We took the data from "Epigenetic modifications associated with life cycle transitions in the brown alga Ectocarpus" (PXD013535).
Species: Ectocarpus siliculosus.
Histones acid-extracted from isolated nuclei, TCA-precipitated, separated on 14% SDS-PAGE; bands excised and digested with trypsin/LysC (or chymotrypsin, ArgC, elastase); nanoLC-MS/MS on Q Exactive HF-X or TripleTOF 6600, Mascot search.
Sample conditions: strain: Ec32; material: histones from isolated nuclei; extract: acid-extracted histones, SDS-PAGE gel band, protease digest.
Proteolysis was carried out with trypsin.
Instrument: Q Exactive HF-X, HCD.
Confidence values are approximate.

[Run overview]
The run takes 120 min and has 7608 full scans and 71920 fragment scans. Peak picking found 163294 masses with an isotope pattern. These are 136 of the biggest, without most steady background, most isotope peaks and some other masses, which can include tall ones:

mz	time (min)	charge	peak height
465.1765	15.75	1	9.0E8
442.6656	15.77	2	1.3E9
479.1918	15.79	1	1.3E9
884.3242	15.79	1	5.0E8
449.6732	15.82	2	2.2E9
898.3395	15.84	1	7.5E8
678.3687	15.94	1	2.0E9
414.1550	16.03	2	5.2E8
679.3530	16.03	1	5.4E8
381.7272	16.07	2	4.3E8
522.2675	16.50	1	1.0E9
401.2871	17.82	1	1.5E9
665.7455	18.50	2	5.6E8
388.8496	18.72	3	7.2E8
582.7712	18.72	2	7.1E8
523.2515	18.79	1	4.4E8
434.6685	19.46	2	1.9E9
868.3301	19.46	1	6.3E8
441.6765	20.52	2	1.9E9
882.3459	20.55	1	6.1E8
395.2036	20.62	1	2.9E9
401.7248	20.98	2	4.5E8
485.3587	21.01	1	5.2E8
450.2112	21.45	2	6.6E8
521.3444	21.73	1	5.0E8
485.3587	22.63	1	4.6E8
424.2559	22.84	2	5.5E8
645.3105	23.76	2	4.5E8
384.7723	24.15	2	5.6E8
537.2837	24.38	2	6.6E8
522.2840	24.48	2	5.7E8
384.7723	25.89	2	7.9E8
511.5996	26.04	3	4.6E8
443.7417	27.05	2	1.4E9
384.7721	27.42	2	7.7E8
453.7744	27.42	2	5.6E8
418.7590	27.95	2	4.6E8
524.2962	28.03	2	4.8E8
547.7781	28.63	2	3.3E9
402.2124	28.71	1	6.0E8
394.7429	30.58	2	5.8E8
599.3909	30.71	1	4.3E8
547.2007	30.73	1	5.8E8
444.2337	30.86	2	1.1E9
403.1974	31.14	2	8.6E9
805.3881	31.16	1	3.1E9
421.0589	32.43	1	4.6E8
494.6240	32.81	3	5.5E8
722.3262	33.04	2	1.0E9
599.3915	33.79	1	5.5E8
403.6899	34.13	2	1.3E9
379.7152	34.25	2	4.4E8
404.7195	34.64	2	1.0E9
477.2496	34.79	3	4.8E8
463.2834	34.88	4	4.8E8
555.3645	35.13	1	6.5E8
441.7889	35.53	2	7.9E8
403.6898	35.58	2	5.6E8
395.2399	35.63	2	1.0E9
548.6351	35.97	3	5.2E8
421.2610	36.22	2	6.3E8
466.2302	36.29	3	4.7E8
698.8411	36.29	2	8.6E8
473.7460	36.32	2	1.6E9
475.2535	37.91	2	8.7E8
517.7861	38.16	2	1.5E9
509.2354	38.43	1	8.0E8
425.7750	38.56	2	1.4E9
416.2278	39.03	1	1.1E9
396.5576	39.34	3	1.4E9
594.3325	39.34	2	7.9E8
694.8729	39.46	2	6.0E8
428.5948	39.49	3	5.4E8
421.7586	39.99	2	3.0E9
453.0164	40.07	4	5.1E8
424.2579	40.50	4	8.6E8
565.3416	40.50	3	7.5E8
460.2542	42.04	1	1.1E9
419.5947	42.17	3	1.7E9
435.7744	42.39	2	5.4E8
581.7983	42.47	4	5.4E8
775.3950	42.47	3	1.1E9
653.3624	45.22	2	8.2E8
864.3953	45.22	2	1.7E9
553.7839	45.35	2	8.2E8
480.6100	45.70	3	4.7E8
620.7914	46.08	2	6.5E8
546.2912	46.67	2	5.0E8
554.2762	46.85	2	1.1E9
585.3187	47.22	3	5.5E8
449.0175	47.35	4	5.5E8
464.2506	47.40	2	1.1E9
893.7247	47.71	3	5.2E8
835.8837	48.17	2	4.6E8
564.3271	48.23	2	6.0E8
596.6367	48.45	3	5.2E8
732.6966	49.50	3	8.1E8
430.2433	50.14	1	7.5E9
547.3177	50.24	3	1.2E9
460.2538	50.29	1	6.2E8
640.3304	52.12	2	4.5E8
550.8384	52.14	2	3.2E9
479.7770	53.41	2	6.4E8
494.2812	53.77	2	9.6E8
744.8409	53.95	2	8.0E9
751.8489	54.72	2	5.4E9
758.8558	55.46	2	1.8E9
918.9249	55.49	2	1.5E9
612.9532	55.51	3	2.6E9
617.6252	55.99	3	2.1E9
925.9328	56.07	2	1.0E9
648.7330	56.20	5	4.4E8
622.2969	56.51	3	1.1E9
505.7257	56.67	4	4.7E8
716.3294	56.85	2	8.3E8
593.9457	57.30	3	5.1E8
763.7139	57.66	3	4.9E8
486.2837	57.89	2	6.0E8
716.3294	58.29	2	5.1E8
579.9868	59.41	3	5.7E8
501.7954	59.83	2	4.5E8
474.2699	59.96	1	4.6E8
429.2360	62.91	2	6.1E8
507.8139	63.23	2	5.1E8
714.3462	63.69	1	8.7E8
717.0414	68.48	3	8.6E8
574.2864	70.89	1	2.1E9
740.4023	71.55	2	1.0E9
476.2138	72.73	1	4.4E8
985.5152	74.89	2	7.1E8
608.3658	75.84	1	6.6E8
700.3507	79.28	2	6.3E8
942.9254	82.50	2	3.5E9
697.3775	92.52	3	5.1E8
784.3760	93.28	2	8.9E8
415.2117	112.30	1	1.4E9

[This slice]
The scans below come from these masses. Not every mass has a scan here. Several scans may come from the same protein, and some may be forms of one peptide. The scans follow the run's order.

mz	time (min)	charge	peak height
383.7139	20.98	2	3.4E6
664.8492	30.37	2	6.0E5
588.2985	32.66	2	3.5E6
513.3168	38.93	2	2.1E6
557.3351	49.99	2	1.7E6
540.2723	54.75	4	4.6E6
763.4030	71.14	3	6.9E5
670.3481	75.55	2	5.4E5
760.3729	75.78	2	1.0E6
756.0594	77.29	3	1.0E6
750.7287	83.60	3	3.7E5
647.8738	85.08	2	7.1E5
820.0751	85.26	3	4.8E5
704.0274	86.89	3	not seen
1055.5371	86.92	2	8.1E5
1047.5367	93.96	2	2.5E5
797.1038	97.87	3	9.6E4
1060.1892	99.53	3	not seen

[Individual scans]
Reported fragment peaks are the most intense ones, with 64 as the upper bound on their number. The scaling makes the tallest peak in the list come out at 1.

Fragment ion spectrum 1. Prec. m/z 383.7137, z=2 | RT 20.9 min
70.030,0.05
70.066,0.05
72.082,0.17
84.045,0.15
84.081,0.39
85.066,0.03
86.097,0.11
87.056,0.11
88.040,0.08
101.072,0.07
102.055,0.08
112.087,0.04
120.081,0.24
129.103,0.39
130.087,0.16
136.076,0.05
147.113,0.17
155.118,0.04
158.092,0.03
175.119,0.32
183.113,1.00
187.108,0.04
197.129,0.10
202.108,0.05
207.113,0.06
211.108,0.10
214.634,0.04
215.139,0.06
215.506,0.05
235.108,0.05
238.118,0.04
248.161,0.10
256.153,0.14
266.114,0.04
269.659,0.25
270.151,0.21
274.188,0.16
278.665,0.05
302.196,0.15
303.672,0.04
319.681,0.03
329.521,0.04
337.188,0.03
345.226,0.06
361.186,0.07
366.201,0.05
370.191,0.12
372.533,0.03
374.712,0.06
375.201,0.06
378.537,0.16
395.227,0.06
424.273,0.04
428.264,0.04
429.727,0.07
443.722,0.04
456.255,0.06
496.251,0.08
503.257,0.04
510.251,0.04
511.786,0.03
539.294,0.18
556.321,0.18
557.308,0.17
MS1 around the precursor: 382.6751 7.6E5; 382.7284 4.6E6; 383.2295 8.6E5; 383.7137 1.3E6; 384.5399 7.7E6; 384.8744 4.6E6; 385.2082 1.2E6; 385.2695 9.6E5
Matched peaks:
175.119	y1
456.255	y4
197.129	b2
158.092	y1-NH3
496.251	y5-NH3
374.712	parent-H2O^2
375.201	parent-NH3^2
70.066	Imm-P
72.082	Imm-V
112.087	Imm-R-NH3
Putative peptide: VPGGSPPR
Reliability: 25%

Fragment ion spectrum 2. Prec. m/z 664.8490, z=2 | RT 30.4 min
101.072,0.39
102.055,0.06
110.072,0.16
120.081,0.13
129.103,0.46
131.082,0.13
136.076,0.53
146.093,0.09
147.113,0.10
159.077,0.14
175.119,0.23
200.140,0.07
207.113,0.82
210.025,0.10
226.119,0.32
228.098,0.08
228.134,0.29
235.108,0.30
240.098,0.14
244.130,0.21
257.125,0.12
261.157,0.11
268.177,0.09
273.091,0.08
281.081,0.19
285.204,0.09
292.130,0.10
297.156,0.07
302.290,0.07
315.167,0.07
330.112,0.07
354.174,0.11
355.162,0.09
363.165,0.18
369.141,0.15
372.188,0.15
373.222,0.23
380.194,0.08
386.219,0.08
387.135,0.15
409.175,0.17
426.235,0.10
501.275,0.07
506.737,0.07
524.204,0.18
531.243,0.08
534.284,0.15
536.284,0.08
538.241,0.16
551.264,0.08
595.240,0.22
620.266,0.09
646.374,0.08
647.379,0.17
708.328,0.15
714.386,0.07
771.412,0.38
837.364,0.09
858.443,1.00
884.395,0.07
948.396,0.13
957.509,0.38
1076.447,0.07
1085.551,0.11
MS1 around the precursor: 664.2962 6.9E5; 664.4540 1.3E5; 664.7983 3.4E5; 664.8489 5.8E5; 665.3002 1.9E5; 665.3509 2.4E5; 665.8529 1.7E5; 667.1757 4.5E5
Matched peaks:
175.119	y1
373.222	y3
501.275	y4
714.386	y7
771.412	y8
858.443	y9
957.509	y10
244.130	b3
372.188	b4
534.284	y11-H2O^2
226.119	b3-H2O
354.174	b4-H2O
355.162	b4-NH3
297.156	int. SVQ-H2O
315.167	int. SVQ
426.235	int. VQPT
101.072	Imm-Q
Putative peptide: GSVQVSGGGVQPTR
Reliability: 99%

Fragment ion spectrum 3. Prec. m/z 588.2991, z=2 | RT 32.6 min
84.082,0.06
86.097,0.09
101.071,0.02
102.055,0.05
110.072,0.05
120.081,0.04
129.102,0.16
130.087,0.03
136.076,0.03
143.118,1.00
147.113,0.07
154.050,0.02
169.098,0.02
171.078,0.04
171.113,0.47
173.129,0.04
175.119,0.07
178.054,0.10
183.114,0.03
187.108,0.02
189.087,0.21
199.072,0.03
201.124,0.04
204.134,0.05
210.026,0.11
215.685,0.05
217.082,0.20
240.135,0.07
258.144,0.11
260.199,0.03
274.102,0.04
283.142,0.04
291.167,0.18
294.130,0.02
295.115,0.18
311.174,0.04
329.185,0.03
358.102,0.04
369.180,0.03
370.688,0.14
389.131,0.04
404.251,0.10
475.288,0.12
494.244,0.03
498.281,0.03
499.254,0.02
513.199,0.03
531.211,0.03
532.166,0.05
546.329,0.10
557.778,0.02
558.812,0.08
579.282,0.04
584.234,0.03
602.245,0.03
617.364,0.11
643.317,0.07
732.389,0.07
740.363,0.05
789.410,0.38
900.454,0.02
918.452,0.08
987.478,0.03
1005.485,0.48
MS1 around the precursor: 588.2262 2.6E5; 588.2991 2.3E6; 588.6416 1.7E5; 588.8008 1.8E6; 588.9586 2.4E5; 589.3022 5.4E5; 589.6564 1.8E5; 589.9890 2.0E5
Matched peaks:
147.113	y1
204.134	y2
291.167	y3
404.251	y4
475.288	y5
546.329	y6
617.364	y7
732.389	y8
789.410	y9
918.452	y10
1005.485	y11
171.113	b2
258.144	b3
129.102	y1-H2O
130.087	y1-NH3
187.108	y2-NH3
987.478	y11-H2O
494.244	y11-H2O^2
240.135	b3-H2O
369.180	b4-H2O
143.118	a2
173.129	int. LS-CO
183.114	int. LS-H2O
189.087	int. SE-CO
199.072	int. SE-H2O
201.124	int. LS
217.082	int. SE
274.102	int. SEG
329.185	int. ALSG
389.131	int. SEGD
84.082	Imm-K-NH3
86.097	Imm-L/I
102.055	Imm-E
Putative peptide: AVSEGDAAALSGK
Reliability: 99%

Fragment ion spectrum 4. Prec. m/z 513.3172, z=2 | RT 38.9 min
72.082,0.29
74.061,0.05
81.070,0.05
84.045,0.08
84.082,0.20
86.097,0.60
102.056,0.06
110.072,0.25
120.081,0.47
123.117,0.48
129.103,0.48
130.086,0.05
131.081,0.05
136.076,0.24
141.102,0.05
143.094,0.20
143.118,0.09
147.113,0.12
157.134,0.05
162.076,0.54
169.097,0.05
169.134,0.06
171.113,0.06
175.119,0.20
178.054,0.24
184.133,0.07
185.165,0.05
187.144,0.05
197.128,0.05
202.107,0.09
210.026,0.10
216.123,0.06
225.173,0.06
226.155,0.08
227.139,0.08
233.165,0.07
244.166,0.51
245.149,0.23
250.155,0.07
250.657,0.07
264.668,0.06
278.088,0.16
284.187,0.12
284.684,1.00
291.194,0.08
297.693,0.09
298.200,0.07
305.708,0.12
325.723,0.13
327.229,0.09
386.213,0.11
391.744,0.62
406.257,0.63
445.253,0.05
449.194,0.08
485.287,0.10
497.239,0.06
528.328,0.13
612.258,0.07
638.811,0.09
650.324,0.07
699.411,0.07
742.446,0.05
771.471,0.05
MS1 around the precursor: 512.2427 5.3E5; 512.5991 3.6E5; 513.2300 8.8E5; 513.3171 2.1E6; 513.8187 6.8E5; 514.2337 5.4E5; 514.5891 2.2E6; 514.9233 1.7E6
Matched peaks: none made
Putative peptide: no reliable match

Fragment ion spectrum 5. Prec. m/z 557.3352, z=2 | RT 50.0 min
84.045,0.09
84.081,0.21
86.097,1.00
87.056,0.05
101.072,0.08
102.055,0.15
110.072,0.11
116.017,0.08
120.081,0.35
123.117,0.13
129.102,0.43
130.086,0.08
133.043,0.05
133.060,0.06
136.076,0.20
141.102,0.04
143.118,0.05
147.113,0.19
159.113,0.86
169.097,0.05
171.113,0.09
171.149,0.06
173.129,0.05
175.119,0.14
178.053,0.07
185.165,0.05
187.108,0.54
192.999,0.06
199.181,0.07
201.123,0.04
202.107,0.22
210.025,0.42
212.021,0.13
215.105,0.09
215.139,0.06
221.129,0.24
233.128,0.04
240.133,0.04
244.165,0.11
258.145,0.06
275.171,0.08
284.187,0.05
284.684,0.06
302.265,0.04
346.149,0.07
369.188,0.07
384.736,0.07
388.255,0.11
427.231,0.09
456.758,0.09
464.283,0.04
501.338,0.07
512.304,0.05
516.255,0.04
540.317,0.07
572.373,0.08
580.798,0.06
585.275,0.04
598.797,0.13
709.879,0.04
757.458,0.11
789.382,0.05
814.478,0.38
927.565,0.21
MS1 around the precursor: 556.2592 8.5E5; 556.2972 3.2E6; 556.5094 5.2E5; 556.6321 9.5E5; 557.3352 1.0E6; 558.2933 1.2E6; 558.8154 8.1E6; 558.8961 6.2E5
Matched peaks:
147.113	y1
275.171	y2
388.255	y3
501.338	y4
572.373	y5
757.458	y7
814.478	y8
927.565	y9
464.283	y9^2
187.108	b2
129.102	y1-H2O
130.086	y1-NH3
258.145	y2-NH3
169.097	b2-H2O
159.113	a2
143.118	int. LG-CO
171.113	int. LG
84.045	Imm-Q-NH3
84.081	Imm-K-NH3
86.097	Imm-L/I
101.072	Imm-Q
Putative peptide: SVLGGQALLQK
Reliability: 99%

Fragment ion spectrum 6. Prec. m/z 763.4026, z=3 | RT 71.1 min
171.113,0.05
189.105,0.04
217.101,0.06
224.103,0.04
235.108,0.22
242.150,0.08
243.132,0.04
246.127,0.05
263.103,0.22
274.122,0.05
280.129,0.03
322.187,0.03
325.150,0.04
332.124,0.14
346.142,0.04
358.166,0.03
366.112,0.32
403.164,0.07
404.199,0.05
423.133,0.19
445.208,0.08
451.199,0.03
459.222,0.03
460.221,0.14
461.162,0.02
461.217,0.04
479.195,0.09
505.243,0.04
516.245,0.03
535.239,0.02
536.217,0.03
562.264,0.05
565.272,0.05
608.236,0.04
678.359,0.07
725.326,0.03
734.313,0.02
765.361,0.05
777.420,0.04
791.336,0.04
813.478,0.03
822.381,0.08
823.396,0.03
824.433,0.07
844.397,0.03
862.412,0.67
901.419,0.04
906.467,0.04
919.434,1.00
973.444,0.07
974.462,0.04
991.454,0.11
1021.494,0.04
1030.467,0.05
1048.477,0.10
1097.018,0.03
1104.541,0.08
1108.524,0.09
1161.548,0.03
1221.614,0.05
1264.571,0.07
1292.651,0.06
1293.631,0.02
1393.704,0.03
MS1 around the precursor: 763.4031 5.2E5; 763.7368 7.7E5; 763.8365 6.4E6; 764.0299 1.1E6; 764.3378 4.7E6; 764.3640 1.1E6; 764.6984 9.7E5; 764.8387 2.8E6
Matched peaks:
813.478	y7
824.433	y15^2
171.113	b2
242.150	b3
Putative peptide: VAAVWNPVTAAEEHPVEVLEK
Reliability: 60%

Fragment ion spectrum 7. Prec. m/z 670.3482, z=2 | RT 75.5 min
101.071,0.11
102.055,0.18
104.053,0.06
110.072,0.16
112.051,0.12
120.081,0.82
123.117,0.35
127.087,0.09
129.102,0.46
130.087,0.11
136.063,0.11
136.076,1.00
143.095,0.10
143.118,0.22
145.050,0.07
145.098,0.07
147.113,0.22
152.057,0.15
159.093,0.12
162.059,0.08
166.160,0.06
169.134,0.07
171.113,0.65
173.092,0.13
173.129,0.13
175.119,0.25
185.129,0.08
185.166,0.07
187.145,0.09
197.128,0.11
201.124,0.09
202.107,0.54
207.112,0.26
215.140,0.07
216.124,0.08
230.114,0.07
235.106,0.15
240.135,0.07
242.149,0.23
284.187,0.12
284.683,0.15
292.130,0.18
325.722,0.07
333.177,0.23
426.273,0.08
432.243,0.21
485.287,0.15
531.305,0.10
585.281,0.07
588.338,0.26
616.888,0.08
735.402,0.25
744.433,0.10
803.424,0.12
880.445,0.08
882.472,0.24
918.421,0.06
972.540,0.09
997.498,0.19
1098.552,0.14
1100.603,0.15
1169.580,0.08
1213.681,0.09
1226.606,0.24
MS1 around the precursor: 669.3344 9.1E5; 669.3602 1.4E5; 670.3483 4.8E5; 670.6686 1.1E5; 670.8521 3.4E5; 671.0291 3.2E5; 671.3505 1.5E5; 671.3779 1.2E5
Matched peaks:
147.113	y1
333.177	y3
432.243	y4
588.338	y6
735.402	y7
882.472	y8
997.498	y9
1098.552	y10
1169.580	y11
1226.606	y12
171.113	b2
242.149	b3
129.102	y1-H2O
130.087	y1-NH3
143.118	a2
230.114	int. GAT
102.055	Imm-E
120.081	Imm-F
Putative peptide: IGATDFFGVVGEK
Reliability: 99%

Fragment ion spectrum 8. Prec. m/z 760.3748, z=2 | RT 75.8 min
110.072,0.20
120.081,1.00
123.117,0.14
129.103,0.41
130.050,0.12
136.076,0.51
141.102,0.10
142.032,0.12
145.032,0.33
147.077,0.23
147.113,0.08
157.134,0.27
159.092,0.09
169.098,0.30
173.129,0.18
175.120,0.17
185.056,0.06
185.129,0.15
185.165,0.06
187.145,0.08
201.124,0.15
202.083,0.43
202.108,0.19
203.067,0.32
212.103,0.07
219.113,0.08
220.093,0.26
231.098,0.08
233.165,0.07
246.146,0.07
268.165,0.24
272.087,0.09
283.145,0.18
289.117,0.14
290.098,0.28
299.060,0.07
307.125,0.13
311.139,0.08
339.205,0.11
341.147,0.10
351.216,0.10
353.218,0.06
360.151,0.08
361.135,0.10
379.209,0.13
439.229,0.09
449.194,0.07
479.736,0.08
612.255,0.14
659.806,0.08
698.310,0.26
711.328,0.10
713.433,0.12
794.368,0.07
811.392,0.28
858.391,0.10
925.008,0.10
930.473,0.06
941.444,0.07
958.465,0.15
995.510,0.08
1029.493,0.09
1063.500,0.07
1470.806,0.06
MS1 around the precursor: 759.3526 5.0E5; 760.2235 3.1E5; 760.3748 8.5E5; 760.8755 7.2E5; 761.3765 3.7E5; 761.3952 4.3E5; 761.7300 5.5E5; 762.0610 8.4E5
Matched peaks:
220.093	y2
307.125	y3
185.129	b2
353.218	b4
995.510	b11
202.083	y2-H2O
203.067	y2-NH3
289.117	y3-H2O
290.098	y3-NH3
360.151	y4-H2O
361.135	y4-NH3
157.134	a2
268.165	int. PAV
439.229	int. PAVGN
120.081	Imm-F
Putative peptide: AIPAVGNSGDLFASNS
Reliability: 90%

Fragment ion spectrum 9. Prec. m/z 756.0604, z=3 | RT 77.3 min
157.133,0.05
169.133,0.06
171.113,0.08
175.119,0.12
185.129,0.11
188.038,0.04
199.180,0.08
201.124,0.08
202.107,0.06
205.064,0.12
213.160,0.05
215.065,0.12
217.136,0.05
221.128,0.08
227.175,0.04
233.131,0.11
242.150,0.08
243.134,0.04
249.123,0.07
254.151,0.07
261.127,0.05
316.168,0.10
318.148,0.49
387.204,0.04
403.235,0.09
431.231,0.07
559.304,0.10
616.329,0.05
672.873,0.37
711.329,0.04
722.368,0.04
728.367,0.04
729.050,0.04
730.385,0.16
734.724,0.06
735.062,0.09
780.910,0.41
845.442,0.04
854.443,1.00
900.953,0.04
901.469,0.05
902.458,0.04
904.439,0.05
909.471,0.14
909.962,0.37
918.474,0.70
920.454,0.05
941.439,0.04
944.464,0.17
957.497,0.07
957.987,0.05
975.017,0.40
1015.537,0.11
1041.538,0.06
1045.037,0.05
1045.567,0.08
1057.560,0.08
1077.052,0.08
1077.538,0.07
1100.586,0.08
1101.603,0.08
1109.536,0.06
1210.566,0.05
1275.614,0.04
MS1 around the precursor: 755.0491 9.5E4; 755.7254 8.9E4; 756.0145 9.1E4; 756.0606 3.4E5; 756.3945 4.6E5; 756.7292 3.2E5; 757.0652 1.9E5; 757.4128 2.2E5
Matched peaks:
175.119	y1
559.304	y9^2
616.329	y10^2
672.873	y11^2
730.385	y12^2
780.910	y13^2
854.443	y14^2
918.474	y15^2
975.017	y16^2
1077.052	y18^2
171.113	b2
318.148	b3
431.231	b4
1100.586	y9-NH3
845.442	y14-H2O^2
909.471	y15-H2O^2
909.962	y15-NH3^2
254.151	b3-CH4SO
403.235	a4
734.724	parent-CH4SO^3
205.064	int. GM(ox)
221.128	int. FT-CO
233.131	int. M(ox)I-CO
242.150	int. IQ
243.134	int. EL
249.123	int. FT
261.127	int. M(ox)I
735.062	parent-CH4SO^3+i
Putative peptide: LGM(ox)IQFTDLNPELTAFQRR
Reliability: 99%

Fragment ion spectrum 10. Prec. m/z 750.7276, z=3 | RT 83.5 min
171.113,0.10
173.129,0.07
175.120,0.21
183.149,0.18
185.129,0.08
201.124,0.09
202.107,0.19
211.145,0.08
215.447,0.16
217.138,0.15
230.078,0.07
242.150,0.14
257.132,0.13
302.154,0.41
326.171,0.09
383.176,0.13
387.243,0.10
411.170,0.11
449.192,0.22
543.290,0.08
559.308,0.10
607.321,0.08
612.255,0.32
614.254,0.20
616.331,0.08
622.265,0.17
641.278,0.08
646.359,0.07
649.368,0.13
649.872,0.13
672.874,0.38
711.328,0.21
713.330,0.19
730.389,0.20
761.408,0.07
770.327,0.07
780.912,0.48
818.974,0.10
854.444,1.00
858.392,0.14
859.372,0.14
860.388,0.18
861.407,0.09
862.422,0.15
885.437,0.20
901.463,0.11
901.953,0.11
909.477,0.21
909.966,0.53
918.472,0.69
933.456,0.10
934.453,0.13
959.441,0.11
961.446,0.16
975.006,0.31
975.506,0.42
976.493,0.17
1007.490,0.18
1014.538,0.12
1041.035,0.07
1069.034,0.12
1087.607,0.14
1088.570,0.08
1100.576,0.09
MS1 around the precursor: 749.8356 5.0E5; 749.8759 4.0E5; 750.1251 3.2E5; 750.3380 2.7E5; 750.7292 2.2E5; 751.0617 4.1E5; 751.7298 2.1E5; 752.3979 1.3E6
Relative to scan 9, this peptide measures about 16.00 Da lighter. Shared peaks include that scan's y9^2, y10^2, y11^2, y12^2, y13^2, y14^2, y15^2 and y16^2. Shifted by that mass, divided by the ion's charge: that scan's b3 to 302.154, y18^2 to 1069.034.
Matched peaks:
175.120	y1
559.308	y9^2
616.331	y10^2
672.874	y11^2
730.389	y12^2
780.912	y13^2
854.444	y14^2
918.472	y15^2
975.006	y16^2
1069.034	y18^2
171.113	b2
302.154	b3
543.290	b5
761.408	y6-NH3
1100.576	y9-NH3
607.321	y10-H2O^2
909.477	y15-H2O^2
909.966	y15-NH3^2
242.150	int. IQ
975.506	y16^2+i
Putative peptide: LGMIQFTDLNPELTAFQRR
Reliability: 99%

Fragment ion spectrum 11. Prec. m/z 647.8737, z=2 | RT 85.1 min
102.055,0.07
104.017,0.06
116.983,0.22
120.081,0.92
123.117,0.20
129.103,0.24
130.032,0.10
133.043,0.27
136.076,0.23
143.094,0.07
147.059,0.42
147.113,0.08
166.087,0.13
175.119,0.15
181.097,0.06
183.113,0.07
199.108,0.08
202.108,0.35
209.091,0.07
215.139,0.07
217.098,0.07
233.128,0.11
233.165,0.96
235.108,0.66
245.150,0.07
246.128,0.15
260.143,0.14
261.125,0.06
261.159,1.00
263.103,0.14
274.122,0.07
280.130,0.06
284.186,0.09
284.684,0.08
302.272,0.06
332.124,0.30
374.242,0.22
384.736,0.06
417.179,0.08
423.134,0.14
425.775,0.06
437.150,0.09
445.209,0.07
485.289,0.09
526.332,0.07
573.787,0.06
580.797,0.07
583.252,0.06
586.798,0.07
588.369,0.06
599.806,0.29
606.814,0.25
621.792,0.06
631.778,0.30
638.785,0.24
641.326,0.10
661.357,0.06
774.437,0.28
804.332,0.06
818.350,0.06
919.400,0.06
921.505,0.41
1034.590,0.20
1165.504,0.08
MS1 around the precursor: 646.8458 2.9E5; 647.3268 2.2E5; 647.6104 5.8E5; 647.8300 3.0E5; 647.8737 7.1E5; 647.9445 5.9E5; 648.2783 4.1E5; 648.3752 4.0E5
Matched peaks:
147.113	y1
588.369	y5
774.437	y7
261.159	b2
374.242	b3
921.505	b8
1034.590	b9
129.103	y1-H2O
233.165	a2
102.055	Imm-E
120.081	Imm-F
Putative peptide: LFIFGETLLNK
Reliability: 99%

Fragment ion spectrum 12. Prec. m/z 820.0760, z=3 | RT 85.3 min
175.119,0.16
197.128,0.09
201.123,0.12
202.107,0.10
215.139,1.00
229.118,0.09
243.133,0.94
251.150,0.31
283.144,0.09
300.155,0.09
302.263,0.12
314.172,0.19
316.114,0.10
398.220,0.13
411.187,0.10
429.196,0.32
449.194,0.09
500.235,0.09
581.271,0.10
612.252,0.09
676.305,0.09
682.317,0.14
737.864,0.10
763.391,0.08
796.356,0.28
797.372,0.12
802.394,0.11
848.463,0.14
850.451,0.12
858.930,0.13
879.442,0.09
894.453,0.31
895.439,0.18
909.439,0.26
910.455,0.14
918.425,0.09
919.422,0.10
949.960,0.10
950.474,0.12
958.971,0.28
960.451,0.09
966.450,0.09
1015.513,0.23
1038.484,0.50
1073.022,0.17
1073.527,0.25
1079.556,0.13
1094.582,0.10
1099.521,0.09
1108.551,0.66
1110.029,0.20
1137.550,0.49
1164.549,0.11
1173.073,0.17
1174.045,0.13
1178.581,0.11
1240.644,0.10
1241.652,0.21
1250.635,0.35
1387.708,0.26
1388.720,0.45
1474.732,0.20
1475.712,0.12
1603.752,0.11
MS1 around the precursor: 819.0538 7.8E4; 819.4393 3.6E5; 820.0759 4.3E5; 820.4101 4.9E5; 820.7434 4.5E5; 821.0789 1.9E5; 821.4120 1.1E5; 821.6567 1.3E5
Matched peaks:
175.119	y1
581.271	y4
682.317	y5
796.356	y6
909.439	y7
1038.484	y8
1137.550	y9
1250.635	y10
1387.708	y11
1474.732	y12
737.864	y12^2
1603.752	y13
802.394	y13^2
858.930	y14^2
894.453	y15^2
958.971	y16^2
1015.513	y17^2
1073.022	y18^2
1108.551	y19^2
1173.073	y20^2
243.133	b2
314.172	b3
429.196	b4
949.960	y16-H2O^2
950.474	y16-NH3^2
1099.521	y19-H2O^2
1164.549	y20-NH3^2
411.187	b4-H2O
215.139	a2
201.123	int. DL-CO
229.118	int. DL
251.150	int. HL
300.155	int. ADL
316.114	int. EAD
1073.527	y18^2+i
Putative peptide: LEADLEALESHLVELNTYNER
Reliability: 99%

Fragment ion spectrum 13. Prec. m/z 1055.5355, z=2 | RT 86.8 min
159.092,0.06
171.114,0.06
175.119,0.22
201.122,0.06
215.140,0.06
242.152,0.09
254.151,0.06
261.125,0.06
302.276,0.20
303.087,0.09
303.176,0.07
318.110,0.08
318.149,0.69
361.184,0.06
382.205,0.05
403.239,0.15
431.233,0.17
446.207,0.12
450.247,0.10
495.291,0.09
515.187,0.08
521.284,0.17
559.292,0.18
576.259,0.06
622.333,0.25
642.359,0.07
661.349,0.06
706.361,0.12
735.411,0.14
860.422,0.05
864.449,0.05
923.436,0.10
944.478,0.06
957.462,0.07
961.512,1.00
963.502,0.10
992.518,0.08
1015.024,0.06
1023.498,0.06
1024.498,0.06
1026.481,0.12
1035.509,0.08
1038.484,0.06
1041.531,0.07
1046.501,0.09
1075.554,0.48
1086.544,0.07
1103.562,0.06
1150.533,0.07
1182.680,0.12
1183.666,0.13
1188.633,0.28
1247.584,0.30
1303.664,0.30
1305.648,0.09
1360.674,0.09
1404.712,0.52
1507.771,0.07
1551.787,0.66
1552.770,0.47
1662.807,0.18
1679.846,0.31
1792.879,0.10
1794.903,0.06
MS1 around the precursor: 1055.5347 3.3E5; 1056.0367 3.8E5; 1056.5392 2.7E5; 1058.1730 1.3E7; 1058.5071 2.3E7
Against scan 9, this peptide measures about 156.10 Da lighter. Recurring here: that scan's b2, b3, b4 and y1.
Matched peaks:
175.119	y1
303.176	y2
450.247	y3
521.284	y4
622.333	y5
735.411	y6
864.449	y7
961.512	y8
1075.554	y9
1188.633	y10
1303.664	y11
1404.712	y12
1551.787	y13
1679.846	y14
171.114	b2
318.149	b3
431.233	b4
559.292	b5
706.361	b6
1035.509	b9
944.478	y8-NH3
1662.807	y14-NH3
254.151	b3-CH4SO
495.291	b5-CH4SO
642.359	b6-CH4SO
403.239	a4
215.140	int. LT
242.152	int. IQ
261.125	int. M(ox)I
446.207	int. GM(ox)IQ
Putative peptide: LGM(ox)IQFTDLNPELTAFQR
Reliability: 99%

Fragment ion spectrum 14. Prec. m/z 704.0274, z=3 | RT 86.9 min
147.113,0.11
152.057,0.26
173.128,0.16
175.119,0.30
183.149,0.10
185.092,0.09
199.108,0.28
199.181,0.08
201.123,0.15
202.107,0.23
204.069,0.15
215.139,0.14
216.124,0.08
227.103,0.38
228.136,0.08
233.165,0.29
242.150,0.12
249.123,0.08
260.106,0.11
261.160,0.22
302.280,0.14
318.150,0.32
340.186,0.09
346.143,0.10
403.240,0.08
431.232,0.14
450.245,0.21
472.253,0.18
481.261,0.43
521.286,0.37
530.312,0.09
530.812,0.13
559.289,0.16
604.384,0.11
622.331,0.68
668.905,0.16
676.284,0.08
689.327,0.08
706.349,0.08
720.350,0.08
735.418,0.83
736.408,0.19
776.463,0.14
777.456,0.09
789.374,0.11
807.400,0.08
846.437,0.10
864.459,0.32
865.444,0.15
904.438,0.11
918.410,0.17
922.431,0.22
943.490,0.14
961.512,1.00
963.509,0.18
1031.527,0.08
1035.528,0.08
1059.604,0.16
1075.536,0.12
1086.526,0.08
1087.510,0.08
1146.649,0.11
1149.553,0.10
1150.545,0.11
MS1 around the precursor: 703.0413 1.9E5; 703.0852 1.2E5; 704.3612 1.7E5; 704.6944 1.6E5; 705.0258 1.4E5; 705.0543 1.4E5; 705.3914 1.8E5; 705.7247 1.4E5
The same neutral mass as scan 13, in a different charge state and at about the same time. Shared peaks include that scan's y1, y3, y4, y5, y6, y7, y8 and y9.
Matched peaks:
175.119	y1
450.245	y3
521.286	y4
622.331	y5
735.418	y6
864.459	y7
961.512	y8
481.261	y8^2
1075.536	y9
318.150	b3
431.232	b4
559.289	b5
706.349	b6
807.400	b7
922.431	b8
1035.528	b9
1149.553	b10
846.437	y7-H2O
943.490	y8-H2O
472.253	y8-H2O^2
689.327	b6-NH3
904.438	b8-H2O
403.240	a4
199.108	int. PE-CO
215.139	int. LT
227.103	int. PE
228.136	int. LN
242.150	int. IQ
249.123	int. FT
340.186	int. PEL
Putative peptide: LGM(ox)IQFTDLNPELTAFQR
Reliability: 99%

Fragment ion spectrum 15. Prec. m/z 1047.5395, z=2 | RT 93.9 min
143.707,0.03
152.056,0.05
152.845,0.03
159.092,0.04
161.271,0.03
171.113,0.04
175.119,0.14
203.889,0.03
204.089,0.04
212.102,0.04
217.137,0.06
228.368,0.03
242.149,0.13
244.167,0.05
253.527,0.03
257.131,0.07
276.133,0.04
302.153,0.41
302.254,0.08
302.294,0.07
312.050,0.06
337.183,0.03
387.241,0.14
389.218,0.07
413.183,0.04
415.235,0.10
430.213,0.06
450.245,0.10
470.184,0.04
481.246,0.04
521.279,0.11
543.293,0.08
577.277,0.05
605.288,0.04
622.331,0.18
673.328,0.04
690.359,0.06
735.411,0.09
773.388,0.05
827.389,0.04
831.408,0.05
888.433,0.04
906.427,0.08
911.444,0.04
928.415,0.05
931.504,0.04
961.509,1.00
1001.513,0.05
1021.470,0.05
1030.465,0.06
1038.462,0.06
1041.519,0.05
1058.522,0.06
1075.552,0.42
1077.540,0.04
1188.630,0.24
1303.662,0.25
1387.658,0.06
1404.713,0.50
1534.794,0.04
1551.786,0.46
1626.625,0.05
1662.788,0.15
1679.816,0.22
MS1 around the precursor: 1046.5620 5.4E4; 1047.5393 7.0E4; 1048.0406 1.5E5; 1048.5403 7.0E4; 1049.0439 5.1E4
Compared with scan 13, this peptide measures about 15.99 Da lighter. Recurring here: that scan's y6, y8, y9, y10, y11, y12, y13 and y14. Moved by the same mass: that scan's b3 to 302.153, b4 to 415.235, b5 to 543.293, b6 to 690.359.
Matched peaks:
175.119	y1
450.245	y3
521.279	y4
622.331	y5
735.411	y6
961.509	y8
1075.552	y9
1188.630	y10
1303.662	y11
1404.713	y12
1551.786	y13
1679.816	y14
171.113	b2
302.153	b3
415.235	b4
543.293	b5
690.359	b6
906.427	b8
1058.522	y9-NH3
1387.658	y12-NH3
1662.788	y14-NH3
831.408	y14-H2O^2
673.328	b6-NH3
773.388	b7-H2O
888.433	b8-H2O
1001.513	b9-H2O
387.241	a4
212.102	int. NP
242.149	int. IQ
276.133	int. QF
389.218	int. IQF
430.213	int. GMIQ
Putative peptide: LGMIQFTDLNPELTAFQR
Reliability: 99%

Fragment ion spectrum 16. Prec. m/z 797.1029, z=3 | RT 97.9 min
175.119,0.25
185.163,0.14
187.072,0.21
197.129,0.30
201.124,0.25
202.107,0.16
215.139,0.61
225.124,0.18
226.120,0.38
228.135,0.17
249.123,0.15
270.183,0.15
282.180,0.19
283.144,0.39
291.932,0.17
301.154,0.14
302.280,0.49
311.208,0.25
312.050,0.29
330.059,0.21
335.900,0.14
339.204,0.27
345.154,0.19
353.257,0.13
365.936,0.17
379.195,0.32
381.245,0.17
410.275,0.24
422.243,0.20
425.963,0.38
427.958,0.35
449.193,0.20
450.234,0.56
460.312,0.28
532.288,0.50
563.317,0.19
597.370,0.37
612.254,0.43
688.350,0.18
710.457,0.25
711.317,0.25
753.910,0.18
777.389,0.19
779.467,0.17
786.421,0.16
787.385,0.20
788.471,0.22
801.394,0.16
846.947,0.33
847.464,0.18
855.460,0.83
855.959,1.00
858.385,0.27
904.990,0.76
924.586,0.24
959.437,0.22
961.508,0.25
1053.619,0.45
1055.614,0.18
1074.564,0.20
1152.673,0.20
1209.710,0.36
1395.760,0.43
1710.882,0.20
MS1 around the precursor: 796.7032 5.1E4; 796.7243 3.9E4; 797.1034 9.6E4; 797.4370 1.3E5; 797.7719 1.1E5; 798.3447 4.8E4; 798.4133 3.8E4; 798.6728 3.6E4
Matched peaks:
460.312	y4
597.370	y5
710.457	y6
924.586	y8
1053.619	y9
1209.710	y11
1395.760	y13
855.460	y16^2
904.990	y17^2
753.910	y14-NH3^2
846.947	y16-NH3^2
225.124	b2-H2O
379.195	b4-H2O
450.234	b5-H2O
563.317	b6-H2O
215.139	a2
226.120	int. GPA
270.183	int. LVG
282.180	int. PAL
339.204	int. LGPA
855.959	y16^2+i
Putative peptide: ELGPALVGEQGEGVETLLHSLLK
Reliability: 90%

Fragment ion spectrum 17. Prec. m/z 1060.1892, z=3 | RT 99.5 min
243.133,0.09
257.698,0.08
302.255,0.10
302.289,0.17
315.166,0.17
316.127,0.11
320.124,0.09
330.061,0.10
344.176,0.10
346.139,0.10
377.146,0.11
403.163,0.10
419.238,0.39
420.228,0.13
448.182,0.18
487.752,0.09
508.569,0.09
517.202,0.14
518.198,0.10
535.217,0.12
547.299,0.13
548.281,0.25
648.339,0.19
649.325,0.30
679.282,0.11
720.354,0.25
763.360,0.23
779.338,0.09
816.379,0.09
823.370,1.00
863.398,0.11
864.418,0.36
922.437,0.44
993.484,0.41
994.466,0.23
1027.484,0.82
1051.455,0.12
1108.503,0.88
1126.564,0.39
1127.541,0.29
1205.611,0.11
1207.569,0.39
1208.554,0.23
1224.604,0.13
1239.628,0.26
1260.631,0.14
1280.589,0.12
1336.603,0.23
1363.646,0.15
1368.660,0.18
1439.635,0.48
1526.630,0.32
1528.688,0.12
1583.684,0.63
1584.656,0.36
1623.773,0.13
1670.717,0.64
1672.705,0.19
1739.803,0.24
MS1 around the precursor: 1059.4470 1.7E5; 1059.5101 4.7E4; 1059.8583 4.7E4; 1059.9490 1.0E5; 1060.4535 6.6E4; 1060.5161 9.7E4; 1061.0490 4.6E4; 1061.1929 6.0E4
Matched peaks: none made
Putative peptide: unknown

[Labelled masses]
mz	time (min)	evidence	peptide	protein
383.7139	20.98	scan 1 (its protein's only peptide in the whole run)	VPGGSPPR (only a guess)	Myosin IA heavy chain (D8LTJ7), if the peptide is right (rests on one peptide)
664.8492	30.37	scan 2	GSVQVSGGGVQPTR	V-type proton ATPase subunit a (D7FPY6)
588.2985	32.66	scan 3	AVSEGDAAALSGK	EF-hand domain-containing protein (D8LDM0)
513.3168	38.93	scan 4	unlabelled	-
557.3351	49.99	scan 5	SVLGGQALLQK	V-type proton ATPase subunit a (D7FPY6)
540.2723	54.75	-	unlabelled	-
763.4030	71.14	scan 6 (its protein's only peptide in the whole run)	VAAVWNPVTAAEEHPVEVLEK (uncertain)	thioredoxin-dependent peroxiredoxin (D8LS09), if the peptide is right (rests on one peptide)
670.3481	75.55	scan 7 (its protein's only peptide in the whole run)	IGATDFFGVVGEK	Co-chaperone grpE family protein (D8LSM3) (rests on one peptide)
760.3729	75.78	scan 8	AIPAVGNSGDLFASNS	EF-hand domain-containing protein (D8LDM0)
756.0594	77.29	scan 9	LGM(ox)IQFTDLNPELTAFQRR	V-type proton ATPase subunit a (D7FPY6)
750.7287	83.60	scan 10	LGMIQFTDLNPELTAFQRR	V-type proton ATPase subunit a (D7FPY6)
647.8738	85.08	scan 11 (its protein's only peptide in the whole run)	LFIFGETLLNK	RanBD1 domain-containing protein (D7FU74) (rests on one peptide)
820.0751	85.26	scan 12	LEADLEALESHLVELNTYNER	V-type proton ATPase subunit a (D7FPY6)
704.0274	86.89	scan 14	LGM(ox)IQFTDLNPELTAFQR	V-type proton ATPase subunit a (D7FPY6)
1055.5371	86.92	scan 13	LGM(ox)IQFTDLNPELTAFQR	V-type proton ATPase subunit a (D7FPY6)
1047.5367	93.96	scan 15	LGMIQFTDLNPELTAFQR	V-type proton ATPase subunit a (D7FPY6)
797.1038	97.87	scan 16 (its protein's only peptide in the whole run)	ELGPALVGEQGEGVETLLHSLLK	Bifunctional lysine-specific demethylase and histidyl-hydroxylase (D7FJ65) (rests on one peptide)
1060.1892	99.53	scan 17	unlabelled	-

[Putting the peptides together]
- Scans 2, 5, 9, 10, 12, 13, 14 and 15: 5 peptides of V-type proton ATPase subunit a (Esi_0002_0045, D7FPY6). These scans cover residues 115-133, 188-219 and 266-279 of its 975 residues.
- Scans 3 and 8: 2 peptides of EF-hand domain-containing protein (Esi_0012_0179, D8LDM0). These scans cover residues 182-194 and 218-233 of its 551 residues.